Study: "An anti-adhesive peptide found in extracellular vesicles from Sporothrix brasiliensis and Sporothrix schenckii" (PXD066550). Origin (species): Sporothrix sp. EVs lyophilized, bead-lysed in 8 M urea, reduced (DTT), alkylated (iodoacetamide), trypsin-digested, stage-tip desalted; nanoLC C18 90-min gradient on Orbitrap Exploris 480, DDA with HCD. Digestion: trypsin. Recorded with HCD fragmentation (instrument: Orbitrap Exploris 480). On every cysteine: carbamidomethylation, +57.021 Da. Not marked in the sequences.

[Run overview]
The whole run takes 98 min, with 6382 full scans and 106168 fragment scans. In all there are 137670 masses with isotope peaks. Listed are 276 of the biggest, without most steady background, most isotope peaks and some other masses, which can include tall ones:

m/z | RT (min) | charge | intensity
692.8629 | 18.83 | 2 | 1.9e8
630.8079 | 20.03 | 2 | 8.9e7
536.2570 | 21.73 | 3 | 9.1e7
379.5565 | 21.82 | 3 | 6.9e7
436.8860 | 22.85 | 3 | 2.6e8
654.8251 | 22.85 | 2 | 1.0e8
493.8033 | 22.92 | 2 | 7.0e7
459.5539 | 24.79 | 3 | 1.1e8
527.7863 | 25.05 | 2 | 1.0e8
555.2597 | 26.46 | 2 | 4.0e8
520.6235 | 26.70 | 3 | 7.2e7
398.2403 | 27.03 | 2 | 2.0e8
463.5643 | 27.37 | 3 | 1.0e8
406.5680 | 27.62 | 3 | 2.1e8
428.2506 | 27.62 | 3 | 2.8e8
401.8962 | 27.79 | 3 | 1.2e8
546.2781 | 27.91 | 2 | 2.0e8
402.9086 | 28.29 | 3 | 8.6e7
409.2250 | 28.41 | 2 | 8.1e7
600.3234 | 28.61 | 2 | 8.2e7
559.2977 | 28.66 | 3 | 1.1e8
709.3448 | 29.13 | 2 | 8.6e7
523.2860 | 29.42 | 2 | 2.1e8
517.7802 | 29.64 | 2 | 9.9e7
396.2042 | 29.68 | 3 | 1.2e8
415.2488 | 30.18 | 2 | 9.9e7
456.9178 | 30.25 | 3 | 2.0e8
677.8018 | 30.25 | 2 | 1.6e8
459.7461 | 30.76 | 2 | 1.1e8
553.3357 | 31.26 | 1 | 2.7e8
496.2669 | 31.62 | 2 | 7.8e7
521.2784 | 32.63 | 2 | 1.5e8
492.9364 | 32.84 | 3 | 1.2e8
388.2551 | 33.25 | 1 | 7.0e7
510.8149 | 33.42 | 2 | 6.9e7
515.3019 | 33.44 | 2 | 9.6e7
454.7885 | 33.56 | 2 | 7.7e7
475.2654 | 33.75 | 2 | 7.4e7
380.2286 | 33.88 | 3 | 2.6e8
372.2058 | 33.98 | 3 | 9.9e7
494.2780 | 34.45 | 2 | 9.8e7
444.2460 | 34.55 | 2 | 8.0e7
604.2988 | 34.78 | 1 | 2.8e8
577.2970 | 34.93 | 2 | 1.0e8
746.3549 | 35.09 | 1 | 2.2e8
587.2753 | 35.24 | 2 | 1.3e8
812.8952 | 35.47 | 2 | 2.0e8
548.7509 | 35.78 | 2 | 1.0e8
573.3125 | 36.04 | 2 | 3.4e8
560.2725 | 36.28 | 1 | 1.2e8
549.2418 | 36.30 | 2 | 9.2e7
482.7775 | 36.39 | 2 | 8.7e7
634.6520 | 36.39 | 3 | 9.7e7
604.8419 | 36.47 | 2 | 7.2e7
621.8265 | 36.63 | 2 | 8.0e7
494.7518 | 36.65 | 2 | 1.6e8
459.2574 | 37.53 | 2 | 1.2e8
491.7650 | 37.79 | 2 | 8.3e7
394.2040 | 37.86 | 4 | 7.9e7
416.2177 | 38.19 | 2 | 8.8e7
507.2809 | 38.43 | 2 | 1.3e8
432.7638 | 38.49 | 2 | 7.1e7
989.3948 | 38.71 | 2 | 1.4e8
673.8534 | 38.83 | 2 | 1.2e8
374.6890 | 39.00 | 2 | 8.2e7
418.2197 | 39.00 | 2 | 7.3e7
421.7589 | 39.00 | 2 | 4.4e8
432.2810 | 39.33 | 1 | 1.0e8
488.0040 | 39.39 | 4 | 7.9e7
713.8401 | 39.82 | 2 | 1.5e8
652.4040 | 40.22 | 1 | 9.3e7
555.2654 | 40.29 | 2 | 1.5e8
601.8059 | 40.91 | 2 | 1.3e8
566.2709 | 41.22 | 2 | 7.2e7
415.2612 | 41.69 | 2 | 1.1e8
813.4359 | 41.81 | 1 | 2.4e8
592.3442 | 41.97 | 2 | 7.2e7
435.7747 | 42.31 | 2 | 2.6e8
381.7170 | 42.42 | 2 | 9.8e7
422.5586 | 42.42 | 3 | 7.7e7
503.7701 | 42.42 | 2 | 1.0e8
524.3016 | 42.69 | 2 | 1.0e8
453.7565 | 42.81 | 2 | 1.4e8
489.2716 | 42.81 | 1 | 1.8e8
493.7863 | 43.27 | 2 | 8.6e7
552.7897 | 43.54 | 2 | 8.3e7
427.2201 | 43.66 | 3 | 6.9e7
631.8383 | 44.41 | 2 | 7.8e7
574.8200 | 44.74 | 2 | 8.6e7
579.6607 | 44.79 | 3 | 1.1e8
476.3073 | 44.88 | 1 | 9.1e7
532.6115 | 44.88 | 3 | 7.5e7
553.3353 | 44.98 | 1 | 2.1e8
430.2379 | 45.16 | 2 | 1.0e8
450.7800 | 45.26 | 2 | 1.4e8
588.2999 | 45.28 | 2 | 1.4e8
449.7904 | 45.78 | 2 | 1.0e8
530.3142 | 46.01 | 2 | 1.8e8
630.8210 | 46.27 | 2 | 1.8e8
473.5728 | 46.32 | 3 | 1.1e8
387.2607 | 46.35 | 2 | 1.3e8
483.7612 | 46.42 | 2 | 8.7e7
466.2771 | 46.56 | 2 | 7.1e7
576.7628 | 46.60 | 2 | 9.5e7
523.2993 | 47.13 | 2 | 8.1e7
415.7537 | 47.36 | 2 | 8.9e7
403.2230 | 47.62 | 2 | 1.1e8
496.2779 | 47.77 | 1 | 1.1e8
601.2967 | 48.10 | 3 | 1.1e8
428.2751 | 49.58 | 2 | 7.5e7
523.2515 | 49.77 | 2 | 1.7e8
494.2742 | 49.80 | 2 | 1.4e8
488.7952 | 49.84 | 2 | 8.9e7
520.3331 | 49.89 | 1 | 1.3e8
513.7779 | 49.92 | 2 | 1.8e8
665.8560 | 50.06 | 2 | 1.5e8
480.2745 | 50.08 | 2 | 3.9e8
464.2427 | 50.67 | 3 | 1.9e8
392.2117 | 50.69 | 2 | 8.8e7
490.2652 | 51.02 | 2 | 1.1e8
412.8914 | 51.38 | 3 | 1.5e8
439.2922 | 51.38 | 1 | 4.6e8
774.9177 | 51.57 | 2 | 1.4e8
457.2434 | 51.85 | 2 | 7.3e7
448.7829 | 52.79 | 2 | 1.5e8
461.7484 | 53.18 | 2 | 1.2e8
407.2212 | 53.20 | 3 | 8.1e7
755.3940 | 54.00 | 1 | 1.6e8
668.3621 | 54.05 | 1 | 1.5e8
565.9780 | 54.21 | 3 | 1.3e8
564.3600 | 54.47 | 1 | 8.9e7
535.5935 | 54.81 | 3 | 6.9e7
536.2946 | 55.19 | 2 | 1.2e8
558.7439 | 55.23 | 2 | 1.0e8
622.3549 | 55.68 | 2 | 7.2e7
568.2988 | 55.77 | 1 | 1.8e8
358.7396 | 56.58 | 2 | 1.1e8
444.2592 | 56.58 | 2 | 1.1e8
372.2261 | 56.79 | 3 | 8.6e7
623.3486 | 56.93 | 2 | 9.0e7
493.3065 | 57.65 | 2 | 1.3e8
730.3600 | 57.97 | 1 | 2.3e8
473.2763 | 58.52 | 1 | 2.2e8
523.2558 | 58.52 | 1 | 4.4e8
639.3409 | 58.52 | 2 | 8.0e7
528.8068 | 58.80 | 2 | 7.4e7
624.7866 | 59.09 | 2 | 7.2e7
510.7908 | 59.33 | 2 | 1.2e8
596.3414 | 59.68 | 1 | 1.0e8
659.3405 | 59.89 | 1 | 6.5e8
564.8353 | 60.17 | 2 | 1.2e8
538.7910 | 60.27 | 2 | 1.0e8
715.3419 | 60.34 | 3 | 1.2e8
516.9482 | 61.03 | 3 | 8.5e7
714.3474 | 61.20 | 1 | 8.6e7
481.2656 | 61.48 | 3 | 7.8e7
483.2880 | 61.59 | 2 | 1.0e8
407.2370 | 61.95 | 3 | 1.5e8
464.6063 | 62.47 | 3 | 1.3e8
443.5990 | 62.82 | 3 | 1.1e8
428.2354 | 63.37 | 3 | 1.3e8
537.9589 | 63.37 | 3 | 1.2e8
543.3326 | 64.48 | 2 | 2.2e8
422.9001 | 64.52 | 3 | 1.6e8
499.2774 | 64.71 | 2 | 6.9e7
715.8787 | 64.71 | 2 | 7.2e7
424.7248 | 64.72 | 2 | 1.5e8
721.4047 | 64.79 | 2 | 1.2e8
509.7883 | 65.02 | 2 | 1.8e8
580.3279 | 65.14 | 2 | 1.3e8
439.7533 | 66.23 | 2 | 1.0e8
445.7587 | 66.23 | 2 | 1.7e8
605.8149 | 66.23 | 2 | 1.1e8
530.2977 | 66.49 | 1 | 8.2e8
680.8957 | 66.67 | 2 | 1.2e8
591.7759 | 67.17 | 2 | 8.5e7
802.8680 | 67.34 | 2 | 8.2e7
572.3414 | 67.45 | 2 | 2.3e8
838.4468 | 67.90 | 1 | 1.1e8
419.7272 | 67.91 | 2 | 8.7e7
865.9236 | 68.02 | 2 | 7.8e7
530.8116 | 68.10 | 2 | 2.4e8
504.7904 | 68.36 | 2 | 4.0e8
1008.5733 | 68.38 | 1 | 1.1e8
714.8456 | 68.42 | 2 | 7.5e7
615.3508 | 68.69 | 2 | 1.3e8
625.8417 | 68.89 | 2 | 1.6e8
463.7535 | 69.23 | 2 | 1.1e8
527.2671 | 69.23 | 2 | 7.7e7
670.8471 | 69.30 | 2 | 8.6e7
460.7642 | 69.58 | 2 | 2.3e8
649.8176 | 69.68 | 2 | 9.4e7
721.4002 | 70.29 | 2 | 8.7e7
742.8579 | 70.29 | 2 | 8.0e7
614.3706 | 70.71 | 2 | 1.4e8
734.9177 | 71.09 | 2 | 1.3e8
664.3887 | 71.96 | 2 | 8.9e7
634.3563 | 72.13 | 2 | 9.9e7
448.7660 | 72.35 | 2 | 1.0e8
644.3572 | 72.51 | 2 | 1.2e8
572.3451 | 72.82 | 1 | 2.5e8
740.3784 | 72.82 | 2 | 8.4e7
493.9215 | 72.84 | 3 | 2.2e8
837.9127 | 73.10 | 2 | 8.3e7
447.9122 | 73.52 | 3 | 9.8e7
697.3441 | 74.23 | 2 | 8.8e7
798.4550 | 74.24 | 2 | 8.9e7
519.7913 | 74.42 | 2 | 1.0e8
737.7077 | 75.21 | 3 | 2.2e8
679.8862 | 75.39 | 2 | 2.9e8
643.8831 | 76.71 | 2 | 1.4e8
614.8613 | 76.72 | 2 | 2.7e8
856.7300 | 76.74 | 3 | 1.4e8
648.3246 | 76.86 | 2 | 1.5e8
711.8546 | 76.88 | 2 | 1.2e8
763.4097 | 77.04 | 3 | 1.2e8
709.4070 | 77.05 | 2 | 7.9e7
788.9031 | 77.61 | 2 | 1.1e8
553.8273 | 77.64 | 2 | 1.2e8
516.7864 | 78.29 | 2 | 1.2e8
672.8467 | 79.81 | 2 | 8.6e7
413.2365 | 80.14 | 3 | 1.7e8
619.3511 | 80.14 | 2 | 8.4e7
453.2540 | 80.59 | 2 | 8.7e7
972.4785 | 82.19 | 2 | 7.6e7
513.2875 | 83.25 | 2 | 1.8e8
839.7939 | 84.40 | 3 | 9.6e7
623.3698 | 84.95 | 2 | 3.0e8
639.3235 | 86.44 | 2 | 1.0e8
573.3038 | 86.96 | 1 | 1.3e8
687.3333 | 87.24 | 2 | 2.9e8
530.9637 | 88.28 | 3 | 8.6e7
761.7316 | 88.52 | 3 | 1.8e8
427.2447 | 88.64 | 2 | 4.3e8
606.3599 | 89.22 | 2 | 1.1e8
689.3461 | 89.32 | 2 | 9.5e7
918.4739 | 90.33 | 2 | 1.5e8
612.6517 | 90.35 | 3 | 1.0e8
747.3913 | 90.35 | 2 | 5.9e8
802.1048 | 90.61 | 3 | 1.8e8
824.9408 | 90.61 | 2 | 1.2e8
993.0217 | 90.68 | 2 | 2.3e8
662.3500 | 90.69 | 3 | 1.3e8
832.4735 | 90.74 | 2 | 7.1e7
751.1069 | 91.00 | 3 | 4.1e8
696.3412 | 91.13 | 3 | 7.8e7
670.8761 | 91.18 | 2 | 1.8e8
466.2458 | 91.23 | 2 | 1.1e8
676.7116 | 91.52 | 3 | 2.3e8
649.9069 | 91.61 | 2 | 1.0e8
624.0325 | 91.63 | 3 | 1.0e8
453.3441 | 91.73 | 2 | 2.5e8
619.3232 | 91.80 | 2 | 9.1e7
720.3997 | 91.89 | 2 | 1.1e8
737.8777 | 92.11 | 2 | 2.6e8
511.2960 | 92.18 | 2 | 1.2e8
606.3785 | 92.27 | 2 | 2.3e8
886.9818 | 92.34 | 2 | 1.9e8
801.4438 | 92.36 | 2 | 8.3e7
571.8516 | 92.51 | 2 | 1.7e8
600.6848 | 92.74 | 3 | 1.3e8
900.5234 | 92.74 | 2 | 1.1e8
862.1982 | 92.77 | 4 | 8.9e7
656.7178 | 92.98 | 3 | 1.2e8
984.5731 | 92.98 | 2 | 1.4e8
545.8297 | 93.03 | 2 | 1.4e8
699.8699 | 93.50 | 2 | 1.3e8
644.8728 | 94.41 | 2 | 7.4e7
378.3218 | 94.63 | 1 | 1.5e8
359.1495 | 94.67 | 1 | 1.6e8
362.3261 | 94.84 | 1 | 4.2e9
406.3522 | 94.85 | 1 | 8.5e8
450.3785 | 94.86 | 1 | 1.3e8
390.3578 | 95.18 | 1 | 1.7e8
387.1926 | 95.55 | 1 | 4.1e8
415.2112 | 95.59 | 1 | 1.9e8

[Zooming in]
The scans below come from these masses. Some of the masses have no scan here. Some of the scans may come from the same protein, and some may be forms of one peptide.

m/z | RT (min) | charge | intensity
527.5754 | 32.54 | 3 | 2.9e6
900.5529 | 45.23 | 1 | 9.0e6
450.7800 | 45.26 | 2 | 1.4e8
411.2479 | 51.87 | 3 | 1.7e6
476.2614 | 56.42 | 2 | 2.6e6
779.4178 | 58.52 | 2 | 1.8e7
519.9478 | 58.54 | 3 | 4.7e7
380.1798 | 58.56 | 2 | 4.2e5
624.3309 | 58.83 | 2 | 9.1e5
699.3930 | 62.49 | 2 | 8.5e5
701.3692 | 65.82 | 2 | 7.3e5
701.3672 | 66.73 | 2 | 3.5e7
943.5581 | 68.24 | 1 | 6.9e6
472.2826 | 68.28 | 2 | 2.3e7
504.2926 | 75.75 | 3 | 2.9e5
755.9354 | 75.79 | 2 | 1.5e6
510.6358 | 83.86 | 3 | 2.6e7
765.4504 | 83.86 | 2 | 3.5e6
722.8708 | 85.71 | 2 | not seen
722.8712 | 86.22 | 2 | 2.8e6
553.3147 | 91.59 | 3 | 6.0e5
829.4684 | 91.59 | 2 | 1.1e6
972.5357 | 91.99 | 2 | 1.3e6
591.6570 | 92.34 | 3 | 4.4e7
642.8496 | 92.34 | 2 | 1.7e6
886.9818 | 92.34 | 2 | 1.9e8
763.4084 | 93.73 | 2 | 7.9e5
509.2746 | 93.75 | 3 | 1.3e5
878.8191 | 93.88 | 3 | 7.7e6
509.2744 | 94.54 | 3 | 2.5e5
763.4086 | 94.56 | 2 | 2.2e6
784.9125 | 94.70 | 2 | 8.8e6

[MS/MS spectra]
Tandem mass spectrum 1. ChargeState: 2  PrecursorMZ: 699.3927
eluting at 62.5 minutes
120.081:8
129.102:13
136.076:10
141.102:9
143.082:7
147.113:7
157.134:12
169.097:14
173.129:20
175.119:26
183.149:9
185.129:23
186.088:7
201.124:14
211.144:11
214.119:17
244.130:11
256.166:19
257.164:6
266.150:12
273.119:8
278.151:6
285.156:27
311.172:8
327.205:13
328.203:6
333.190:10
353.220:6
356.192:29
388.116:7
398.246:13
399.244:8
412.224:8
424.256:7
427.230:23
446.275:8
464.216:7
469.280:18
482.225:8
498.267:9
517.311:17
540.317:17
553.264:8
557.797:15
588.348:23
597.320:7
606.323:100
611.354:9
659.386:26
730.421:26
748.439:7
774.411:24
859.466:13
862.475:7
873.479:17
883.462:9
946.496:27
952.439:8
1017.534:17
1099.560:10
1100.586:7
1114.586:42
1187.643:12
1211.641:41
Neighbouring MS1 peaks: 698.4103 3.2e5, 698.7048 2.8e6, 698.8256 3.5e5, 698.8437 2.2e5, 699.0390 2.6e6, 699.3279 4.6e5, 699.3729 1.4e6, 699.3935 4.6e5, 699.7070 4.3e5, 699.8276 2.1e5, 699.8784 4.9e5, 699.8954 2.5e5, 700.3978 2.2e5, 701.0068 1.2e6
Possible peptides:
  LPSNLVAQADLTR, 85%
Labelled peaks:
mz,ion
175.119,y1
774.411,y7
873.479,y8
1187.643,y11
211.144,b2
412.224,b4
183.149,a2

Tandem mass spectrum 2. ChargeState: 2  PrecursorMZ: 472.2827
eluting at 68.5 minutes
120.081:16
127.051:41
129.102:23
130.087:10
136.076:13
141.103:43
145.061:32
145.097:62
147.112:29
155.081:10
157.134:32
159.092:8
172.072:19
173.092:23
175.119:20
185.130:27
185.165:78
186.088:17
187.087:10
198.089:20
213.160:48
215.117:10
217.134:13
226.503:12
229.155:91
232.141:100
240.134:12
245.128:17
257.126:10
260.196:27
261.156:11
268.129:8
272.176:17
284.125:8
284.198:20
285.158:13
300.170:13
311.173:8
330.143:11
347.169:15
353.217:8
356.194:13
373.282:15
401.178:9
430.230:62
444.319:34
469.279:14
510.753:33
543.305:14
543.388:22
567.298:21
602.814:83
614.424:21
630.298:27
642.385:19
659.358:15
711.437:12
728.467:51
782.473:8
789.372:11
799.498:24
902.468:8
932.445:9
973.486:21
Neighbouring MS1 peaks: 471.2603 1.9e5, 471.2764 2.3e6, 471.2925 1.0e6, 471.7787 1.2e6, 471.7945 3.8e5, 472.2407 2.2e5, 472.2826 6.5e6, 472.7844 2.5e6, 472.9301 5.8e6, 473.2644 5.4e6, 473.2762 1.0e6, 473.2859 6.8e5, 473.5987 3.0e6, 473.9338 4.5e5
Possible peptides:
  [Carbamyl]-TANAVALLK, 90%
Labelled peaks:
mz,ion
147.112,y1
260.196,y2
373.282,y3
444.319,y4
543.388,y5
614.424,y6
728.467,y7
799.498,y8
145.061,b1
330.143,b3
401.178,b4
129.102,y1-H2O
130.087,y1-NH3
711.437,y7-NH3
782.473,y8-NH3
198.089,b2-H2O
257.126,int ANA
284.198,int VAL
285.158,int NAV
356.194,int ANAV

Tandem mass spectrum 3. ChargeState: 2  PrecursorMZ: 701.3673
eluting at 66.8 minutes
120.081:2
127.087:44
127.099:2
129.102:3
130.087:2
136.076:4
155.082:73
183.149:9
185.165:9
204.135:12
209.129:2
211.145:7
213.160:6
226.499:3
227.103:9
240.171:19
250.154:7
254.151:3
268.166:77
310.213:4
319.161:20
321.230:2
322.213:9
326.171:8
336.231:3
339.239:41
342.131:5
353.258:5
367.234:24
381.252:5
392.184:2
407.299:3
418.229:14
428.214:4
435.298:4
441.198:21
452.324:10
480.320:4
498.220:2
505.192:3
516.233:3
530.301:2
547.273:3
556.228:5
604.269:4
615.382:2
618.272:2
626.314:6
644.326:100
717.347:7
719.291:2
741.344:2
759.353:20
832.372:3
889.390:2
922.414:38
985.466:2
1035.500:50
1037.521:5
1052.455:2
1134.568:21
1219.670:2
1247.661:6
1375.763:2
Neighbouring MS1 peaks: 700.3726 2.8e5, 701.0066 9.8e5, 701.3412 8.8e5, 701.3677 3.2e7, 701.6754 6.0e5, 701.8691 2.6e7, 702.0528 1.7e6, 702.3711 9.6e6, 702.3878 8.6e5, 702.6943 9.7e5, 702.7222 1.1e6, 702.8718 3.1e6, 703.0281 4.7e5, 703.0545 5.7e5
Possible peptides:
  GPLVIYDPEVDGK, 99%
Labelled peaks:
mz,ion
204.135,y2
319.161,y3
418.229,y4
547.273,y5
644.326,y6
759.353,y7
922.414,y8
1035.500,y9
1134.568,y10
1247.661,y11
155.082,b2
268.166,b3
367.234,b4
480.320,b5
129.102,y1-H2O
130.087,y1-NH3
626.314,y6-H2O
741.344,y7-H2O
250.154,b3-H2O
127.087,a2
240.171,a3
339.239,a4
452.324,a5
183.149,int PL-CO
185.165,int LV-CO
211.145,int PL
213.160,int LV
227.103,int PE
310.213,int PLV
326.171,int PEV
342.131,int DPE
392.184,int IYD
441.198,int DPEV
498.220,int PEVDG
505.192,int YDPE
136.076,imm(Y)

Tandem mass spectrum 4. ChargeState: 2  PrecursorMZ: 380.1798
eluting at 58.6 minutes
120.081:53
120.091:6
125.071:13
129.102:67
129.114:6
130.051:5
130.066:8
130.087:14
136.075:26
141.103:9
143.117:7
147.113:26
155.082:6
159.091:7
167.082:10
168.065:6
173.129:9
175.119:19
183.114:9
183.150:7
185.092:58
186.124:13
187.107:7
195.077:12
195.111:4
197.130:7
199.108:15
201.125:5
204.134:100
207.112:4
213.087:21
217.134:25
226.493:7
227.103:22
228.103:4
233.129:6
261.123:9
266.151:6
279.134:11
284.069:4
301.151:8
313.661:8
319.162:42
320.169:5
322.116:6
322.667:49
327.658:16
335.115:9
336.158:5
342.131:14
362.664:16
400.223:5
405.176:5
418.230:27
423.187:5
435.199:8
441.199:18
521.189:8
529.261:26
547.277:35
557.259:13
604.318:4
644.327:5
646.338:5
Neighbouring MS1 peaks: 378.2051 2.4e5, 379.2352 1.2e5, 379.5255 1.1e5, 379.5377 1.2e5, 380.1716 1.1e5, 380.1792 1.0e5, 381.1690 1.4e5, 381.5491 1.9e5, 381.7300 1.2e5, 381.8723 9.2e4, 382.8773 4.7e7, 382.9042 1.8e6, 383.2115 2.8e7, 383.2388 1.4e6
Relative to scan 3, this peptide measures about 642.38 Da lighter. The peaks in common include scan 3's y2, y3, y4, y5 and y6.
Possible peptides:
  DPEVDGK, 99%
Labelled peaks:
mz,ion
147.113,y1
204.134,y2
319.162,y3
418.230,y4
547.277,y5
644.327,y6
322.667,y6 2+
213.087,b2
342.131,b3
441.199,b4
129.102,y1-H2O
130.087,y1-NH3
186.124,y2-H2O
187.107,y2-NH3
301.151,y3-H2O
400.223,y4-H2O
529.261,y5-H2O
313.661,y6-H2O 2+
195.077,b2-H2O
423.187,b4-H2O
185.092,a2
199.108,int PE-CO
227.103,int PE

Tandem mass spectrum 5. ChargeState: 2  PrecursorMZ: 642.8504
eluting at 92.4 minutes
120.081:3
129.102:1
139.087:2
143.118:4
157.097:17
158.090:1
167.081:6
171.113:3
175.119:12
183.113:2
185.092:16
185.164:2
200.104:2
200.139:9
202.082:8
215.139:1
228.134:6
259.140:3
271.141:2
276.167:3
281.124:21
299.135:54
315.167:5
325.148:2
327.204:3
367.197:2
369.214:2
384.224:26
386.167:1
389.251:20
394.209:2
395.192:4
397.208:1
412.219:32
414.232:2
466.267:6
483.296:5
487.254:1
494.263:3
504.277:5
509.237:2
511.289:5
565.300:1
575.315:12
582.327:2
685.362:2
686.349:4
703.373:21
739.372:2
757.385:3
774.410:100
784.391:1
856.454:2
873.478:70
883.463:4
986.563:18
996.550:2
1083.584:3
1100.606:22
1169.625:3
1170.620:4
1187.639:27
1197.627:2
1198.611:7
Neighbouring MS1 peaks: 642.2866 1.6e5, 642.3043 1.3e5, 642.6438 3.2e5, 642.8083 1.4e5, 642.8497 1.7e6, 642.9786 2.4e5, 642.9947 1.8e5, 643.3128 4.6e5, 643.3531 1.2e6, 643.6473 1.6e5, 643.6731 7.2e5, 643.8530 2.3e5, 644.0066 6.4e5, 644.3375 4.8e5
Against scan 1, this peptide measures about 113.08 Da lighter. Recurring here: scan 1's y1, y7, y8 and y11. Shifted by that mass: scan 1's b4 to 299.135 (b3 here).
Possible peptides:
  PSNLVAQADLTR, 99%
Labelled peaks:
mz,ion
175.119,y1
276.167,y2
389.251,y3
504.277,y4
575.315,y5
703.373,y6
774.410,y7
873.478,y8
986.563,y9
1100.606,y10
1187.639,y11
185.092,b2
299.135,b3
412.219,b4
511.289,b5
582.327,b6
158.090,y1-NH3
259.140,y2-NH3
487.254,y4-NH3
685.362,y6-H2O
686.349,y6-NH3
757.385,y7-NH3
856.454,y8-NH3
1083.584,y10-NH3
1169.625,y11-H2O
1170.620,y11-NH3
167.081,b2-H2O
281.124,b3-H2O
394.209,b4-H2O
395.192,b4-NH3
494.263,b5-NH3
565.300,b6-NH3
157.097,a2
271.141,a3
384.224,a4
483.296,a5
143.118,int VA-CO
171.113,int VA
200.104,int AQ
200.139,int NL-CO
202.082,int SN
215.139,int LT
228.134,int NL
315.167,int SNL
327.204,int NLV
386.167,int AQAD
414.232,int SNLV

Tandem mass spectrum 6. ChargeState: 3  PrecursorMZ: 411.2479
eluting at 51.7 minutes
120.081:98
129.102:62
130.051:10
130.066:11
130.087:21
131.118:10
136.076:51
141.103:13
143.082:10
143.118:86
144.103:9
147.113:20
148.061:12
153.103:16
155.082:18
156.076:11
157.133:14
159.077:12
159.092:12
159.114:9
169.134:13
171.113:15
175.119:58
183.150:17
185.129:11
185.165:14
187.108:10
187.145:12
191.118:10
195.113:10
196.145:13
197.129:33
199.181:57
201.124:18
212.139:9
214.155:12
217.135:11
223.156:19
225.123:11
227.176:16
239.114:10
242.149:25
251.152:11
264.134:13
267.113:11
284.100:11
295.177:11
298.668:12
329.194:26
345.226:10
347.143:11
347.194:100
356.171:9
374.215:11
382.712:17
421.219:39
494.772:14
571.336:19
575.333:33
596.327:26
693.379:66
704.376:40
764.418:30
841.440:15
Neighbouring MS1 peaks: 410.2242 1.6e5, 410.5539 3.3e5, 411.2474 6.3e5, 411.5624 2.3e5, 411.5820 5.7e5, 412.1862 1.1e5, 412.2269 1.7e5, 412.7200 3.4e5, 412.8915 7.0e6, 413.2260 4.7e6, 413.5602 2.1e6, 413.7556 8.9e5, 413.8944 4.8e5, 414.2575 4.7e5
Possible peptides:
  LLQLAPGGHLGR, 99%
Labelled peaks:
mz,ion
175.119,y1
345.226,y3
596.327,y6
298.668,y6 2+
693.379,y7
347.194,y7 2+
764.418,y8
382.712,y8 2+
227.176,b2
494.772,y10-NH3 2+
199.181,a2

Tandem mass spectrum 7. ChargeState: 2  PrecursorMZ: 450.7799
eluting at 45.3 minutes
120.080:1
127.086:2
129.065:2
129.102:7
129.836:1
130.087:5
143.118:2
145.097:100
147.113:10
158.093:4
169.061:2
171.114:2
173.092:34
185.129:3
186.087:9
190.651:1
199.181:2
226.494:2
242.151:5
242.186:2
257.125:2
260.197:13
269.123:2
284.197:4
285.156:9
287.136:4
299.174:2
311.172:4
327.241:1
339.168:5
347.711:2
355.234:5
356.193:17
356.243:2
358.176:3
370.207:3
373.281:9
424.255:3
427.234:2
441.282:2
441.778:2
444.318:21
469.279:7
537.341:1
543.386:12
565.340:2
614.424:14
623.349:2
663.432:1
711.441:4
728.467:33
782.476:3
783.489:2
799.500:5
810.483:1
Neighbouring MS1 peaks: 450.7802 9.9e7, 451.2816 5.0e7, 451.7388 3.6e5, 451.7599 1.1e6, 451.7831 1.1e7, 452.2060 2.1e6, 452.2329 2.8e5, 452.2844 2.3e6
Against scan 2, the neutral mass is about 43.01 Da lighter. The peaks in common include that scan's y1, y2, y3, y4, y5, y6, y7 and y8. Shifted by that mass: that scan's b3 to 287.136, b4 to 358.176.
Possible peptides:
  TANAVALLK, 99%
Labelled peaks:
mz,ion
147.113,y1
260.197,y2
373.281,y3
444.318,y4
543.386,y5
614.424,y6
728.467,y7
799.500,y8
173.092,b2
287.136,b3
358.176,b4
129.102,y1-H2O
130.087,y1-NH3
242.186,y2-H2O
711.441,y7-NH3
782.476,y8-NH3
269.123,b3-H2O
623.349,b7-H2O
145.097,a2
441.778,precursor-H2O 2+
143.118,int AV-CO
158.093,int AN-CO
171.114,int AV
185.129,int AL
186.087,int AN
242.151,int AVA
257.125,int ANA
284.197,int VAL
285.156,int NAV
355.234,int AVAL
356.193,int ANAV

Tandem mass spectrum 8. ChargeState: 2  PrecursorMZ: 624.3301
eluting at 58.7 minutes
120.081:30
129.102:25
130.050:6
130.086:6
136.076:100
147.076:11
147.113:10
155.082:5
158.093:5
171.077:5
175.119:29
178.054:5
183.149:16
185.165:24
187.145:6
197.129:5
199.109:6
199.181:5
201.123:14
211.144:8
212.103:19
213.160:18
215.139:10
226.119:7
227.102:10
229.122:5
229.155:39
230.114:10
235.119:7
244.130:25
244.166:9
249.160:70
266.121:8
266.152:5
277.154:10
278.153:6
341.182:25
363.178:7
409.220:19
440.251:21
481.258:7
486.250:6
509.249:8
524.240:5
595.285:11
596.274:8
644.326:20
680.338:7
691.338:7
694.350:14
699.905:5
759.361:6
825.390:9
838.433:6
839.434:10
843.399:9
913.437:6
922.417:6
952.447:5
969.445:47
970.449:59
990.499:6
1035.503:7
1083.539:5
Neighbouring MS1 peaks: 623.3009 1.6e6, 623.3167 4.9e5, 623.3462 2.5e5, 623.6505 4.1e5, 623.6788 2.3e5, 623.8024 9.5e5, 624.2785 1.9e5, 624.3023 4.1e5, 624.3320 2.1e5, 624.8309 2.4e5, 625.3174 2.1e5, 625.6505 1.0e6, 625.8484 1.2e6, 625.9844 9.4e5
Relative to scan 3, this peptide measures about 154.07 Da lighter. The peaks in common include scan 3's y6, y8 and y9. Shifted by that mass: scan 3's b4 to 213.160 (b2 here).
Possible peptides:
  LVIYDPEVDGK, 85%
Labelled peaks:
mz,ion
147.113,y1
644.326,y6
922.417,y8
1035.503,y9
213.160,b2
129.102,y1-H2O
130.086,y1-NH3
509.249,y9-H2O 2+
1083.539,b10-H2O
185.165,a2
136.076,imm(Y)

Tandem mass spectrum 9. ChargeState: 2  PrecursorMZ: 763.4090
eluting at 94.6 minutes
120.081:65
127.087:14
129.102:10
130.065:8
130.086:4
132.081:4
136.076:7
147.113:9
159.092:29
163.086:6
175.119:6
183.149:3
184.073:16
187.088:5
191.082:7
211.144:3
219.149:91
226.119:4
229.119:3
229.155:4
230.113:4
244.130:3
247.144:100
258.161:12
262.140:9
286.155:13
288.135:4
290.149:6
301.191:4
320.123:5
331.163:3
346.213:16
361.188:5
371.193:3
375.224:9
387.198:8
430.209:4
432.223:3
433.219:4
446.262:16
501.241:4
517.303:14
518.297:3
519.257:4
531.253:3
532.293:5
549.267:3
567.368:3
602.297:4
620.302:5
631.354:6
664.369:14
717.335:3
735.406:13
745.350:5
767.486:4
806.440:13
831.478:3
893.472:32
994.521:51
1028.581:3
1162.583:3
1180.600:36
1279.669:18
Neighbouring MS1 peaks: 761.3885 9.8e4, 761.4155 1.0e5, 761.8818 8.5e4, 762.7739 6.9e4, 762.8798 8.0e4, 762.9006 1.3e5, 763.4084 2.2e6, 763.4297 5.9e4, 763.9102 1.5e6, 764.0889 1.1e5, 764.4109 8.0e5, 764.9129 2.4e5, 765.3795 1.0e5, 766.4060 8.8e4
Possible peptides:
  FVVWTSAAFAALDK, 99%
Labelled peaks:
mz,ion
147.113,y1
262.140,y2
375.224,y3
446.262,y4
517.303,y5
664.369,y6
735.406,y7
806.440,y8
893.472,y9
994.521,y10
1180.600,y11
1279.669,y12
247.144,b2
346.213,b3
532.293,b4
129.102,y1-H2O
130.086,y1-NH3
244.130,y2-H2O
1162.583,y11-H2O
219.149,a2
229.119,int LD
230.113,int SAA
258.161,int VW-CO
286.155,int VW
288.135,int WT
290.149,int AAF
331.163,int TSAA
361.188,int AAFA
371.193,int AALD
120.081,imm(F)
159.092,imm(W)

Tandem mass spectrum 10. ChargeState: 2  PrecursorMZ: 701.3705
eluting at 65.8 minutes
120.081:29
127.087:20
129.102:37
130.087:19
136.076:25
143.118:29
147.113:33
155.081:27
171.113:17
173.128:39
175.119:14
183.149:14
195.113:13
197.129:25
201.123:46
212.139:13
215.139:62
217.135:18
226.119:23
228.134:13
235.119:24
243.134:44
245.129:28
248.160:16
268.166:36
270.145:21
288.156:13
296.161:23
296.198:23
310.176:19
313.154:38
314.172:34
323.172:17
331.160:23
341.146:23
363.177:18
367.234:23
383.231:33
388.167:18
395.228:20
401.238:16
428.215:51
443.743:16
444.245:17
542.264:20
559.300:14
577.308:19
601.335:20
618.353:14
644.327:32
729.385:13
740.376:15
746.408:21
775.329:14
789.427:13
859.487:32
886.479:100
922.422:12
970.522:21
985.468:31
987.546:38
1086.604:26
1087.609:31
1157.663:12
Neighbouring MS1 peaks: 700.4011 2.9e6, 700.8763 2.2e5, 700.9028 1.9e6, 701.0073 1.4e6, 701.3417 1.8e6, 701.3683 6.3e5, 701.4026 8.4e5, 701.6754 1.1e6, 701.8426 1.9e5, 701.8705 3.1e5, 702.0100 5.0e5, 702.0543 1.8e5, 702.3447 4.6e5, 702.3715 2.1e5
The same precursor as scan 3. The peaks in common include that scan's b2, b3, b4, y6 and y8.
Possible peptides:
  GPLVIYDPEVDGK, 90%
Labelled peaks:
mz,ion
147.113,y1
644.327,y6
922.422,y8
155.081,b2
268.166,b3
367.234,b4
129.102,y1-H2O
130.087,y1-NH3
127.087,a2
136.076,imm(Y)
Apparently also in the isolation window: ELAVQIQQEITK, 2+, precursor 700.40. Ions: b2 243.134, y2 248.160, b3 314.172, y6 746.408, y7 859.487, y8 987.546

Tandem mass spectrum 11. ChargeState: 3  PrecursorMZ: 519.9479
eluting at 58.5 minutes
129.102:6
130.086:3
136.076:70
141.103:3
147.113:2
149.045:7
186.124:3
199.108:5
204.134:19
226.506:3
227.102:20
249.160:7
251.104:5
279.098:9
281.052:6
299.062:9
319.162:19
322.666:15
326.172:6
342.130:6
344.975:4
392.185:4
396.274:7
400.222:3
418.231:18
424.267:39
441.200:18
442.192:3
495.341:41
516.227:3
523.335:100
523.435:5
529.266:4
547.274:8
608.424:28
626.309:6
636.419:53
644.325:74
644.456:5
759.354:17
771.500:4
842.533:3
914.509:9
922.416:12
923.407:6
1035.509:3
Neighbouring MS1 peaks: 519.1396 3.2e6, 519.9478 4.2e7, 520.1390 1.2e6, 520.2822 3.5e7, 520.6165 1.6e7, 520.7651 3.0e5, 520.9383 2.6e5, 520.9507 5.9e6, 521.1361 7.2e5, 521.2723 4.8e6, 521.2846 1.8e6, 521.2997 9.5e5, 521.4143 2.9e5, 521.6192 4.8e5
Compared with scan 10, this peptide measures about 156.10 Da heavier. Shared peaks include scan 10's y1, y6 and y8. Moved by the same mass: scan 10's b3 to 424.267 (b4 here), b4 to 523.335 (b5 here).
Possible peptides:
  RGPLVIYDPEVDGK, 99%
Labelled peaks:
mz,ion
147.113,y1
204.134,y2
319.162,y3
418.231,y4
547.274,y5
644.325,y6
322.666,y6 2+
759.354,y7
922.416,y8
1035.509,y9
424.267,b4
523.335,b5
636.419,b6
914.509,b8
129.102,y1-H2O
130.086,y1-NH3
186.124,y2-H2O
400.222,y4-H2O
529.266,y5-H2O
626.309,y6-H2O
396.274,a4
495.341,a5
608.424,a6
199.108,int PE-CO
227.102,int PE
251.104,int YD-CO
279.098,int YD
326.172,int PEV
342.130,int DPE
392.185,int IYD
441.200,int DPEV
136.076,imm(Y)

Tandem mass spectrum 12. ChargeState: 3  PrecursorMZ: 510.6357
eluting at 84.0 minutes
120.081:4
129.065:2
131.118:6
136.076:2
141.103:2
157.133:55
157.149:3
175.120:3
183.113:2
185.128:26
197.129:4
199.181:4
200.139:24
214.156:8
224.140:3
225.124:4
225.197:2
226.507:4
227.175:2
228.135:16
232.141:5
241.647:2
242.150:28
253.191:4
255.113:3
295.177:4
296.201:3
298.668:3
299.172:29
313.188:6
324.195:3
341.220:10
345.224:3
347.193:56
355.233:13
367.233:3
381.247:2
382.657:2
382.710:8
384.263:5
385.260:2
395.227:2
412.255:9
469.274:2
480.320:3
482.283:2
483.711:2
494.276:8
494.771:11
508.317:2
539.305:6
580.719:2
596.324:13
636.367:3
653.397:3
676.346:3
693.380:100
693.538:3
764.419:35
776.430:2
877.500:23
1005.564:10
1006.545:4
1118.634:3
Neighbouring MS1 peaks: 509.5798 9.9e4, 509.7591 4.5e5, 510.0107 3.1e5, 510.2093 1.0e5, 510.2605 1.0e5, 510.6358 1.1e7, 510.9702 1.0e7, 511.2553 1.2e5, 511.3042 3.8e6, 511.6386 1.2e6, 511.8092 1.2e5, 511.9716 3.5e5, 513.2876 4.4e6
Against scan 6, this peptide measures about 298.16 Da heavier. Recurring here: that scan's y1, y3, y6, y6 2+, y7, y7 2+, y8 and y8 2+.
Possible peptides:
  ALNLLQLAPGGHLGR, 99%
Labelled peaks:
mz,ion
175.120,y1
232.141,y2
345.224,y3
482.283,y4
241.647,y4 2+
539.305,y5
596.324,y6
298.668,y6 2+
693.380,y7
347.193,y7 2+
764.419,y8
382.710,y8 2+
877.500,y9
1005.564,y10
1118.634,y11
185.128,b2
299.172,b3
412.255,b4
653.397,b6
676.346,y7-NH3
494.771,y10-NH3 2+
395.227,b4-NH3
508.317,b5-NH3
636.367,b6-NH3
157.133,a2
384.263,a4
199.181,int LL-CO
200.139,int LN-CO
214.156,int LQ-CO
227.175,int LL
228.135,int LN
242.150,int LQ
313.188,int QLA
341.220,int LNL
355.233,int LLQ
469.274,int NLLQ

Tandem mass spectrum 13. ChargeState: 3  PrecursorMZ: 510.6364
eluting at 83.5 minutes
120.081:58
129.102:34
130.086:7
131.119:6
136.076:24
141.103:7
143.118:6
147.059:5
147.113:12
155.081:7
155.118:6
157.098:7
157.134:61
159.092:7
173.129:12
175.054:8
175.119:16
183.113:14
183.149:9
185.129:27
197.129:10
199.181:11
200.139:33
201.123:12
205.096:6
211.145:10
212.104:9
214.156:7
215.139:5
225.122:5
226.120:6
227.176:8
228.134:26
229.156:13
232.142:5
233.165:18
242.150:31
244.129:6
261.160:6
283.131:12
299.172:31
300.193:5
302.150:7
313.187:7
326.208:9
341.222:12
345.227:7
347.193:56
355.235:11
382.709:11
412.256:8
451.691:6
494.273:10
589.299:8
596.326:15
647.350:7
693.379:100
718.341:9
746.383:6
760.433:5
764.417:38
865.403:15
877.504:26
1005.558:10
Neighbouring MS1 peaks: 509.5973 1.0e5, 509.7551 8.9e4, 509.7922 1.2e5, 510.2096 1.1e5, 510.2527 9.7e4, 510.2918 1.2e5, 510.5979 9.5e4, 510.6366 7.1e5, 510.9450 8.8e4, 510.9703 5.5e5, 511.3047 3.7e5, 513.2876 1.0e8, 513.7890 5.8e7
Same precursor as scan 12. The peaks in common include scan 12's y3, y6, y7, y7 2+, y8, y8 2+, y9 and y10.
Possible peptides:
  ALNLLQLAPGGHLGR, 99%
Labelled peaks:
mz,ion
175.119,y1
232.142,y2
345.227,y3
596.326,y6
693.379,y7
347.193,y7 2+
764.417,y8
382.709,y8 2+
877.504,y9
1005.558,y10
185.129,b2
299.172,b3
412.256,b4
157.134,a2
155.081,int PG
199.181,int LL-CO
200.139,int LN-CO
212.104,int PGG
214.156,int LQ-CO
226.120,int APG
227.176,int LL
228.134,int LN
242.150,int LQ
313.187,int QLA
341.222,int LNL
355.235,int LLQ

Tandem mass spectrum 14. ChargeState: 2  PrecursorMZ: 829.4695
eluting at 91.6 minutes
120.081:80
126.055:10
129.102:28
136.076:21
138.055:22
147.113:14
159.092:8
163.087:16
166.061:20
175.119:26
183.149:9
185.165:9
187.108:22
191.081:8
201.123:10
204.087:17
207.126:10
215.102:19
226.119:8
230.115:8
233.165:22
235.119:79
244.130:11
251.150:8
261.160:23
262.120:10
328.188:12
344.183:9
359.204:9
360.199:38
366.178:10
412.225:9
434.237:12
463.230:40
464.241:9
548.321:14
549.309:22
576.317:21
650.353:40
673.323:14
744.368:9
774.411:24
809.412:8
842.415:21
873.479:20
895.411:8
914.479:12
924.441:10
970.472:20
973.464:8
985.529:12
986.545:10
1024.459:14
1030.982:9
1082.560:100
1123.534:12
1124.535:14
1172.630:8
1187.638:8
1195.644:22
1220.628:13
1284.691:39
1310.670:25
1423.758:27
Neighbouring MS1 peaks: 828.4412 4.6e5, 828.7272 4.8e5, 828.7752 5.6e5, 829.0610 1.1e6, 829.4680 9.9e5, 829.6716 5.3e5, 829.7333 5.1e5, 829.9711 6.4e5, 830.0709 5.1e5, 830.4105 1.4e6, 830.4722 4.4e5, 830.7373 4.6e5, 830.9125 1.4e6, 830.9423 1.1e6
Against scan 1, the neutral mass is about 260.15 Da heavier. The peaks in common include scan 1's y1, y7, y8 and y11.
Possible peptides:
  FLLPSNLVAQADLTR, 90%
Labelled peaks:
mz,ion
175.119,y1
774.411,y7
873.479,y8
1187.638,y11
1284.691,y12
261.160,b2
233.165,a2
120.081,imm(F)

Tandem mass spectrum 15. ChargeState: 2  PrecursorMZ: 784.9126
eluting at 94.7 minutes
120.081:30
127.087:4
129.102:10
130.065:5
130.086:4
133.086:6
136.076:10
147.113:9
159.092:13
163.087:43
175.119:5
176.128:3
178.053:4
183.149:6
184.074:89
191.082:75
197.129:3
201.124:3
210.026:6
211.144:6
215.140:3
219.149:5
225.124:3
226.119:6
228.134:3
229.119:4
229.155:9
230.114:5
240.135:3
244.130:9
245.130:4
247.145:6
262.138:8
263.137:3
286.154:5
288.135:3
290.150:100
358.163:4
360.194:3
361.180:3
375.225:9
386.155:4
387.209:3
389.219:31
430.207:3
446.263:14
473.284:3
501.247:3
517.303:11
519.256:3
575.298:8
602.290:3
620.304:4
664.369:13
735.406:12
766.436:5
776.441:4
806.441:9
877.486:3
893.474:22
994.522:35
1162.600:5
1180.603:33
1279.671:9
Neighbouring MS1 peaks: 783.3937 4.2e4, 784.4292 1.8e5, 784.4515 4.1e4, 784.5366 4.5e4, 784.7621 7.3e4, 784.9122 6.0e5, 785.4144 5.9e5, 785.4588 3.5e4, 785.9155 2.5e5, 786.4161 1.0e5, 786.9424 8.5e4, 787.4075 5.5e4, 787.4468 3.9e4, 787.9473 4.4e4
Compared with scan 9, the neutral mass is about 43.01 Da heavier. Recurring here: that scan's y5, y6, y7, y8, y9, y10, y11 and y12. Shifted by that mass: that scan's b2 to 290.150, b3 to 389.219, b4 to 575.298.
Possible peptides:
  [Carbamyl]-FVVWTSAAFAALDK, 90%
Labelled peaks:
mz,ion
147.113,y1
262.138,y2
375.225,y3
446.263,y4
517.303,y5
664.369,y6
735.406,y7
806.441,y8
893.474,y9
994.522,y10
1180.603,y11
1279.671,y12
191.082,b1
290.150,b2
389.219,b3
575.298,b4
129.102,y1-H2O
130.086,y1-NH3
244.130,y2-H2O
1162.600,y11-H2O
163.087,a1
201.124,int LD-CO
229.119,int LD
230.114,int SAA
286.154,int VW
288.135,int WT
120.081,imm(F)
159.092,imm(W)

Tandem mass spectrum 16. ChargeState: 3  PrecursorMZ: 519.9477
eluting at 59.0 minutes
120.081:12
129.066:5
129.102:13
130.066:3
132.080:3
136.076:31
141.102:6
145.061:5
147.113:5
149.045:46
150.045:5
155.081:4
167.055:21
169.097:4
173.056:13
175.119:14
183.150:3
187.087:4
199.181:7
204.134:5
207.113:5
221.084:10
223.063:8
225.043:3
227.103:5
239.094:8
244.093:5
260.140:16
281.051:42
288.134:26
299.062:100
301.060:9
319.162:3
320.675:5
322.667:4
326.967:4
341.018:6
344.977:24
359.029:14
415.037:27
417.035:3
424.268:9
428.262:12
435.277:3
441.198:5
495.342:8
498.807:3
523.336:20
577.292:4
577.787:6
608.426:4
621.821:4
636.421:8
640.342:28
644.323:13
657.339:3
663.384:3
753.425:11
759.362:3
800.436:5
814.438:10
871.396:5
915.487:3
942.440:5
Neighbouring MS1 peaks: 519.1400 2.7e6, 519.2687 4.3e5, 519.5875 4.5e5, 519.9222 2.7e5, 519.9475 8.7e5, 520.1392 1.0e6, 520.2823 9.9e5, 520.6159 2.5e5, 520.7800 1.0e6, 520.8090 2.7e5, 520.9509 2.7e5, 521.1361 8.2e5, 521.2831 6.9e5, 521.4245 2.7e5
Same precursor as scan 11. The peaks in common include scan 11's b5, b6, y1, y2, y3, y6, y6 2+ and y7.
Possible peptides:
  RGPLVIYDPEVDGK, 90%
Labelled peaks:
mz,ion
147.113,y1
204.134,y2
319.162,y3
644.323,y6
322.667,y6 2+
759.362,y7
424.268,b4
523.336,b5
636.421,b6
129.102,y1-H2O
495.342,a5
608.426,a6
136.076,imm(Y)

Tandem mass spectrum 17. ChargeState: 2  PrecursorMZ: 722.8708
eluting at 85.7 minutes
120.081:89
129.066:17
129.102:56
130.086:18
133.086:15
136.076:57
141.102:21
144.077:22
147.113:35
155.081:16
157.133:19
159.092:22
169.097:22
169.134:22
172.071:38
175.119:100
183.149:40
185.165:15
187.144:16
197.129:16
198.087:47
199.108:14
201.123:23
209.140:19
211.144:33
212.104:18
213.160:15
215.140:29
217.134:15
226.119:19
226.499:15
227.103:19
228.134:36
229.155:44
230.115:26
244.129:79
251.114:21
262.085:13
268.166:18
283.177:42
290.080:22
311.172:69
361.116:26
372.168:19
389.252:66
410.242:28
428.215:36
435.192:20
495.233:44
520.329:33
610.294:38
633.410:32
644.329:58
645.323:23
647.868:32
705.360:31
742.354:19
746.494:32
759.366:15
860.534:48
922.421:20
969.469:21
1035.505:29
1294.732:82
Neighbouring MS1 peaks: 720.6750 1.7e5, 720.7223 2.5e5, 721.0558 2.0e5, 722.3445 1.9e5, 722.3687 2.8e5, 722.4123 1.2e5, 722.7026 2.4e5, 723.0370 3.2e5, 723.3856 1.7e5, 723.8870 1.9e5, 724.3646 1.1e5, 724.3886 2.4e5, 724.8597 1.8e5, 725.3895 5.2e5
Against scan 10, the neutral mass is about 43.00 Da heavier. The peaks in common include scan 10's y1, y6 and y8. Moved by the same mass: that scan's b2 to 198.087, b3 to 311.172, b4 to 410.242.
Possible peptides:
  [Carbamyl]-GPLVIYDPEVDGK, 85%
Labelled peaks:
mz,ion
147.113,y1
644.329,y6
759.366,y7
922.421,y8
1035.505,y9
198.087,b2
311.172,b3
410.242,b4
129.102,y1-H2O
130.086,y1-NH3
283.177,a3
136.076,imm(Y)

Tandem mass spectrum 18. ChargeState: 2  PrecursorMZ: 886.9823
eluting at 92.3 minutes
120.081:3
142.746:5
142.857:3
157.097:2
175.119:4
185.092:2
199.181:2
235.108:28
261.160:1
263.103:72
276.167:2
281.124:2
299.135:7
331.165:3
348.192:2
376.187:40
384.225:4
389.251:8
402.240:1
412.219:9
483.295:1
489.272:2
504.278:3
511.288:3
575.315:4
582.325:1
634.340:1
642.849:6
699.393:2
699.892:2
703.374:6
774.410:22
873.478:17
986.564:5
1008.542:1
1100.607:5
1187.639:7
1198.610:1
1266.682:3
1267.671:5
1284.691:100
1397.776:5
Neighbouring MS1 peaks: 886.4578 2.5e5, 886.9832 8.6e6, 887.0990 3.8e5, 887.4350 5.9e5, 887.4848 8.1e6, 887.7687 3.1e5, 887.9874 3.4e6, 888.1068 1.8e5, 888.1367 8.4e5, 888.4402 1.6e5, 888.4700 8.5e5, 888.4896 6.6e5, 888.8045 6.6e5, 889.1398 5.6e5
Relative to scan 14, this peptide measures about 115.03 Da heavier. Shared peaks include that scan's y1, y7, y8, y11 and y12. Shifted by that mass: scan 14's b2 to 376.187 (b3 here).
Possible peptides:
  DFLLPSNLVAQADLTR, 99%
Labelled peaks:
mz,ion
175.119,y1
276.167,y2
389.251,y3
504.278,y4
575.315,y5
703.374,y6
774.410,y7
873.478,y8
986.564,y9
1100.607,y10
1187.639,y11
1284.691,y12
642.849,y12 2+
1397.776,y13
699.393,y13 2+
263.103,b2
376.187,b3
489.272,b4
1266.682,y12-H2O
1267.671,y12-NH3
634.340,y12-NH3 2+
235.108,a2
348.192,a3
157.097,int PS-CO
185.092,int PS
261.160,int FL
281.124,int PSN-H2O
299.135,int PSN
412.219,int LPSN
511.288,int PSNLV
582.325,int PSNLVA
120.081,imm(F)
699.892,y13 2+ iso1

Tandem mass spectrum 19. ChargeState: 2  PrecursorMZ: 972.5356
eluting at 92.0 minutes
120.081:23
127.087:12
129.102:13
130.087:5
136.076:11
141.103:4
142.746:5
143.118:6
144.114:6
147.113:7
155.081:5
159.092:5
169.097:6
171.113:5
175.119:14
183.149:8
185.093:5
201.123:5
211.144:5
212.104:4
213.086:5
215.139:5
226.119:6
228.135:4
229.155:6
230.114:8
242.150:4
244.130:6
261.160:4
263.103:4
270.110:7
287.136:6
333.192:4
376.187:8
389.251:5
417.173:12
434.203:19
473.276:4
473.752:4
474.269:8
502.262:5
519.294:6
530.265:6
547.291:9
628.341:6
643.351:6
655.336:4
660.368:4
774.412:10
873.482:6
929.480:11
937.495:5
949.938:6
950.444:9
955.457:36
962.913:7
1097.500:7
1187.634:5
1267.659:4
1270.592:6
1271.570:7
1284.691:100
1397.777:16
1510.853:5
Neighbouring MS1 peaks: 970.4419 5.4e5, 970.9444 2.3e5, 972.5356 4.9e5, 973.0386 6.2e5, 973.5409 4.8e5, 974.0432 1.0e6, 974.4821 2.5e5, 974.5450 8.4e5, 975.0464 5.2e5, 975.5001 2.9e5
Against scan 18, this peptide measures about 171.11 Da heavier. Shared peaks include that scan's y1, y3, y7, y8, y11, y12 and y13. Moved by the same mass: that scan's b2 to 434.203 (b3 here), b3 to 547.291 (b4 here), b4 to 660.368 (b5 here).
Possible peptides:
  [Carbamyl]-KDFLLPSNLVAQADLTR, 60%
Labelled peaks:
mz,ion
175.119,y1
389.251,y3
774.412,y7
873.482,y8
1187.634,y11
1284.691,y12
1397.777,y13
1510.853,y14
287.136,b2
434.203,b3
547.291,b4
660.368,b5
1267.659,y12-NH3
270.110,b2-NH3
417.173,b3-NH3
530.265,b4-NH3
643.351,b5-NH3
144.114,a1
519.294,a4
143.118,int VA-CO
171.113,int VA
183.149,int LP-CO
185.093,int PS
211.144,int LP
215.139,int LT
228.135,int NL
261.160,int FL
263.103,int DF
376.187,int DFL
120.081,imm(F)

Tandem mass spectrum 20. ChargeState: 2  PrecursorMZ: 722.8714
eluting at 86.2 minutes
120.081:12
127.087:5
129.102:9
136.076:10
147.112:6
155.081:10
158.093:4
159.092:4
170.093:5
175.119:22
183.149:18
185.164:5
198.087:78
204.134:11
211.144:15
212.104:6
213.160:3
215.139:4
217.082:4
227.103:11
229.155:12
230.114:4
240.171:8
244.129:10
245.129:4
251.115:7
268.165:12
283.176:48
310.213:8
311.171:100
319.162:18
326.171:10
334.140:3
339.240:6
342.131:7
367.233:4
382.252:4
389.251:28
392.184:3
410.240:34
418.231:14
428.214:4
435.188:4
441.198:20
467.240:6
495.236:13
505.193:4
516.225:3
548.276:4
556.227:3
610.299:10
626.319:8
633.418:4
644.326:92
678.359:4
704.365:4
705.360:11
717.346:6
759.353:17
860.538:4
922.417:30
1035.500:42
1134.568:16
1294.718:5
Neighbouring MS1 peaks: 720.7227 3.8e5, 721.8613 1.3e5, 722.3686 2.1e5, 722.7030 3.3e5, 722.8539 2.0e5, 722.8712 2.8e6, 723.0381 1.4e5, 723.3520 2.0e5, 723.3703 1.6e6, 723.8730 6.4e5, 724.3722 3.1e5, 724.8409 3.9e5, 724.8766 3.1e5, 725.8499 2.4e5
The same precursor as scan 17. The peaks in common include that scan's b2, b3, b4, y1, y6, y7, y8 and y9.
Possible peptides:
  [Carbamyl]-GPLVIYDPEVDGK, 85%
Labelled peaks:
mz,ion
147.112,y1
204.134,y2
319.162,y3
418.231,y4
644.326,y6
759.353,y7
922.417,y8
1035.500,y9
1134.568,y10
198.087,b2
311.171,b3
410.240,b4
129.102,y1-H2O
626.319,y6-H2O
170.093,a2
283.176,a3
183.149,int PL-CO
185.164,int LV-CO
211.144,int PL
213.160,int LV
227.103,int PE
310.213,int PLV
326.171,int PEV
342.131,int DPE
392.184,int IYD
441.198,int DPEV
505.193,int YDPE
136.076,imm(Y)

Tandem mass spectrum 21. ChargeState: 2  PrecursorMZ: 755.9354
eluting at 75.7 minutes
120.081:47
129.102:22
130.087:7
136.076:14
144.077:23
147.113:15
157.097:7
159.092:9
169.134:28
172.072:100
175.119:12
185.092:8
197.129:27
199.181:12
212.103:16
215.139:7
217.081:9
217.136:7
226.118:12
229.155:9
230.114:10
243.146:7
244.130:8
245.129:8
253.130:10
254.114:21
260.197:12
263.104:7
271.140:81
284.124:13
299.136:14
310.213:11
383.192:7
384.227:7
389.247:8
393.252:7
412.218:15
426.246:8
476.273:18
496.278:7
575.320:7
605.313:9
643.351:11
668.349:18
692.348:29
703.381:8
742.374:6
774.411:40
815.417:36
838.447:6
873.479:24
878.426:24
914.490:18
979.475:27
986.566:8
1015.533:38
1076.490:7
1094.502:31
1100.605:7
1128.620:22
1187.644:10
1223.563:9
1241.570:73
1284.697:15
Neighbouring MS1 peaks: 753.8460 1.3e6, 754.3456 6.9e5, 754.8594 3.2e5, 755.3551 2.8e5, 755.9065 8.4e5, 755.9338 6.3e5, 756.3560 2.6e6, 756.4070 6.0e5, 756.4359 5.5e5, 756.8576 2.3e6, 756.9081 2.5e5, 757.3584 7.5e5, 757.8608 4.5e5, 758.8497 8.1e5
Relative to scan 1, the neutral mass is about 113.09 Da heavier. Recurring here: scan 1's y1, y7, y8 and y11.
Possible peptides:
  LLPSNLVAQADLTR, 90%
Labelled peaks:
mz,ion
175.119,y1
389.247,y3
575.320,y5
703.381,y6
774.411,y7
873.479,y8
986.566,y9
1100.605,y10
1187.644,y11
1284.697,y12
393.252,b4-H2O
199.181,a2

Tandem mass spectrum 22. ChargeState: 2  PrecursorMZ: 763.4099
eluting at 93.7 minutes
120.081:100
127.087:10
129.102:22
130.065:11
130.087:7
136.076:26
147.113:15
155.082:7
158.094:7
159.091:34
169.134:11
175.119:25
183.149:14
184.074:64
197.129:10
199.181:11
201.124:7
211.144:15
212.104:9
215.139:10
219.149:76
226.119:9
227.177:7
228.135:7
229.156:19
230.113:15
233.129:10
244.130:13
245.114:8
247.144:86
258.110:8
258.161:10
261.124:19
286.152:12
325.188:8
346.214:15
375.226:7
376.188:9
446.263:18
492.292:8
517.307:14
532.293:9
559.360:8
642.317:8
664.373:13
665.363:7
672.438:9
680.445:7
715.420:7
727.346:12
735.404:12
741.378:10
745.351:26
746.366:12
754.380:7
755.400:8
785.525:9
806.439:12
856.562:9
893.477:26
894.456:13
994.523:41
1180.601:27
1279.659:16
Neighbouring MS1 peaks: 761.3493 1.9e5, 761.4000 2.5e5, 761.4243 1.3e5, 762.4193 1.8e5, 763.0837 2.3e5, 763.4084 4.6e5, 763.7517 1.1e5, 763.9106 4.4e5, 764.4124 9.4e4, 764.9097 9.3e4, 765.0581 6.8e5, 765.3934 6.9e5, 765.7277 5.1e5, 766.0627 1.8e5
The same precursor as scan 9. Recurring here: scan 9's y5, y6, y7, y8, y9, y10, y11 and y12.
Possible peptides:
  FVVWTSAAFAALDK, 99%
Labelled peaks:
mz,ion
147.113,y1
375.226,y3
446.263,y4
517.307,y5
664.373,y6
735.404,y7
806.439,y8
893.477,y9
994.523,y10
1180.601,y11
1279.659,y12
247.144,b2
346.214,b3
532.293,b4
129.102,y1-H2O
130.087,y1-NH3
244.130,y2-H2O
245.114,y2-NH3
219.149,a2
212.104,int SAA-H2O
230.113,int SAA
120.081,imm(F)
159.091,imm(W)

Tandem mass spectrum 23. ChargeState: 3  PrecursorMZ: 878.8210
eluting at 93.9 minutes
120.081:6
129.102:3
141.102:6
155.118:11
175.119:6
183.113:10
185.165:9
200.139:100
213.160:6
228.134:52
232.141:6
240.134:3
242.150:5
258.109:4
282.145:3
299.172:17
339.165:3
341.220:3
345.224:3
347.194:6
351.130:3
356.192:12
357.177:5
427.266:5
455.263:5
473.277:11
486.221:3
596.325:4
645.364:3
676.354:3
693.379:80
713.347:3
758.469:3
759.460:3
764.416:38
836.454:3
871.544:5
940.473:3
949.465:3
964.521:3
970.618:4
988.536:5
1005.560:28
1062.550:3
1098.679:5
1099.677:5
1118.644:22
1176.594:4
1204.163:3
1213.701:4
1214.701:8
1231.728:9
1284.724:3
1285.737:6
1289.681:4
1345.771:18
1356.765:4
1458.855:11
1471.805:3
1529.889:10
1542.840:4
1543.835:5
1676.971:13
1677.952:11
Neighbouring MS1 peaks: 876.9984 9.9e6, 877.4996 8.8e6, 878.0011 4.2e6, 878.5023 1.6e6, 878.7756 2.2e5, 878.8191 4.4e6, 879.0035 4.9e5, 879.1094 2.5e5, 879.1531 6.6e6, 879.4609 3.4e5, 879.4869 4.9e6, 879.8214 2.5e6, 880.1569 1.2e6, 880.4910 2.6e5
Against scan 13, this peptide measures about 1104.55 Da heavier. Recurring here: scan 13's y1, y2, y3, y6, y7, y7 2+, y8 and y10. Moved by the same mass: scan 13's b2 to 1289.681 (b13 here).
Possible peptides:
  NIAGVETSSVFALNLLQLAPGGHLGR, 99%
Labelled peaks:
mz,ion
175.119,y1
232.141,y2
345.224,y3
596.325,y6
693.379,y7
347.194,y7 2+
764.416,y8
1005.560,y10
1118.644,y11
1231.728,y12
1345.771,y13
1458.855,y14
1529.889,y15
1676.971,y16
1204.163,y24 2+
228.134,b2
299.172,b3
356.192,b4
455.263,b5
1176.594,b12
1289.681,b13
676.354,y7-NH3
988.536,y10-NH3
1214.701,y12-NH3
282.145,b3-NH3
339.165,b4-NH3
940.473,b10-H2O
200.139,a2
427.266,a5
242.150,int LQ
341.220,int LNL
357.177,int AGVE
120.081,imm(F)

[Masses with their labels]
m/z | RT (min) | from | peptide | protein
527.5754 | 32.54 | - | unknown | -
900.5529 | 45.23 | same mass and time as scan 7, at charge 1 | TANAVALLK | RPL4B
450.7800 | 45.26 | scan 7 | TANAVALLK | RPL4B
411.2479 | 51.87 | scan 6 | LLQLAPGGHLGR | RPL4B
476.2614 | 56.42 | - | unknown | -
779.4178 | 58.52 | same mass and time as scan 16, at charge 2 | RGPLVIYDPEVDGK | RPL4B
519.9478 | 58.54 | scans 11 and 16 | RGPLVIYDPEVDGK | RPL4B
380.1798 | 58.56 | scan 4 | DPEVDGK | RPL4B
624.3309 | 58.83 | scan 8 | LVIYDPEVDGK | RPL4B
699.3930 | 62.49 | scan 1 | LPSNLVAQADLTR | RPL4B
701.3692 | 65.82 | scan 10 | GPLVIYDPEVDGK | RPL4B
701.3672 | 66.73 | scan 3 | GPLVIYDPEVDGK | RPL4B
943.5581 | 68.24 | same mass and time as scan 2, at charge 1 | [Carbamyl]-TANAVALLK | RPL4B
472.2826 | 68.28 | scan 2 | [Carbamyl]-TANAVALLK | RPL4B
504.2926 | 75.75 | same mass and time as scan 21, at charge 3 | LLPSNLVAQADLTR | RPL4B
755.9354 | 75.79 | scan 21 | LLPSNLVAQADLTR | RPL4B
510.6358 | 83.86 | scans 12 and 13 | ALNLLQLAPGGHLGR | RPL4B
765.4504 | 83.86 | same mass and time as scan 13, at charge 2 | ALNLLQLAPGGHLGR | RPL4B
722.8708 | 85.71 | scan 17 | [Carbamyl]-GPLVIYDPEVDGK | RPL4B
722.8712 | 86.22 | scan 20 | [Carbamyl]-GPLVIYDPEVDGK | RPL4B
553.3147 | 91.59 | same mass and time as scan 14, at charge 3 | FLLPSNLVAQADLTR | RPL4B
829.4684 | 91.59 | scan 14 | FLLPSNLVAQADLTR | RPL4B
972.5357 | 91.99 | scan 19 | [Carbamyl]-KDFLLPSNLVAQADLTR (uncertain) | RPL4B, if the peptide is right
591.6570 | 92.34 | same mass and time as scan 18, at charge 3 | DFLLPSNLVAQADLTR | RPL4B
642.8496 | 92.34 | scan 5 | PSNLVAQADLTR | RPL4B
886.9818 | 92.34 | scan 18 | DFLLPSNLVAQADLTR | RPL4B
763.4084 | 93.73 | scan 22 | FVVWTSAAFAALDK | RPL4B
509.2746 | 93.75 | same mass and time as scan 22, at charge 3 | FVVWTSAAFAALDK | RPL4B
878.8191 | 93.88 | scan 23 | NIAGVETSSVFALNLLQLAPGGHLGR | RPL4B
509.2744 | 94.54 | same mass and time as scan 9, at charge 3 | FVVWTSAAFAALDK | RPL4B
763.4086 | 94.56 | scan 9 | FVVWTSAAFAALDK | RPL4B
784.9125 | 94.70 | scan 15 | [Carbamyl]-FVVWTSAAFAALDK | RPL4B

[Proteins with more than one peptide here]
- Scans 1, 2, 3, 4, 5, 6, 7, 8, 9, 10, 11, 12, 13, 14, 15, 16, 17, 18, 20, 21, 22 and 23: 14 peptides of 60S ribosomal protein L4B (RPL4B, A0ABP0D1H4, Sporothrix eucalyptigena). These scans cover residues 164-172, 205-218, 226-265 and 279-294 of its 370 residues. Scan 19 may belong here too.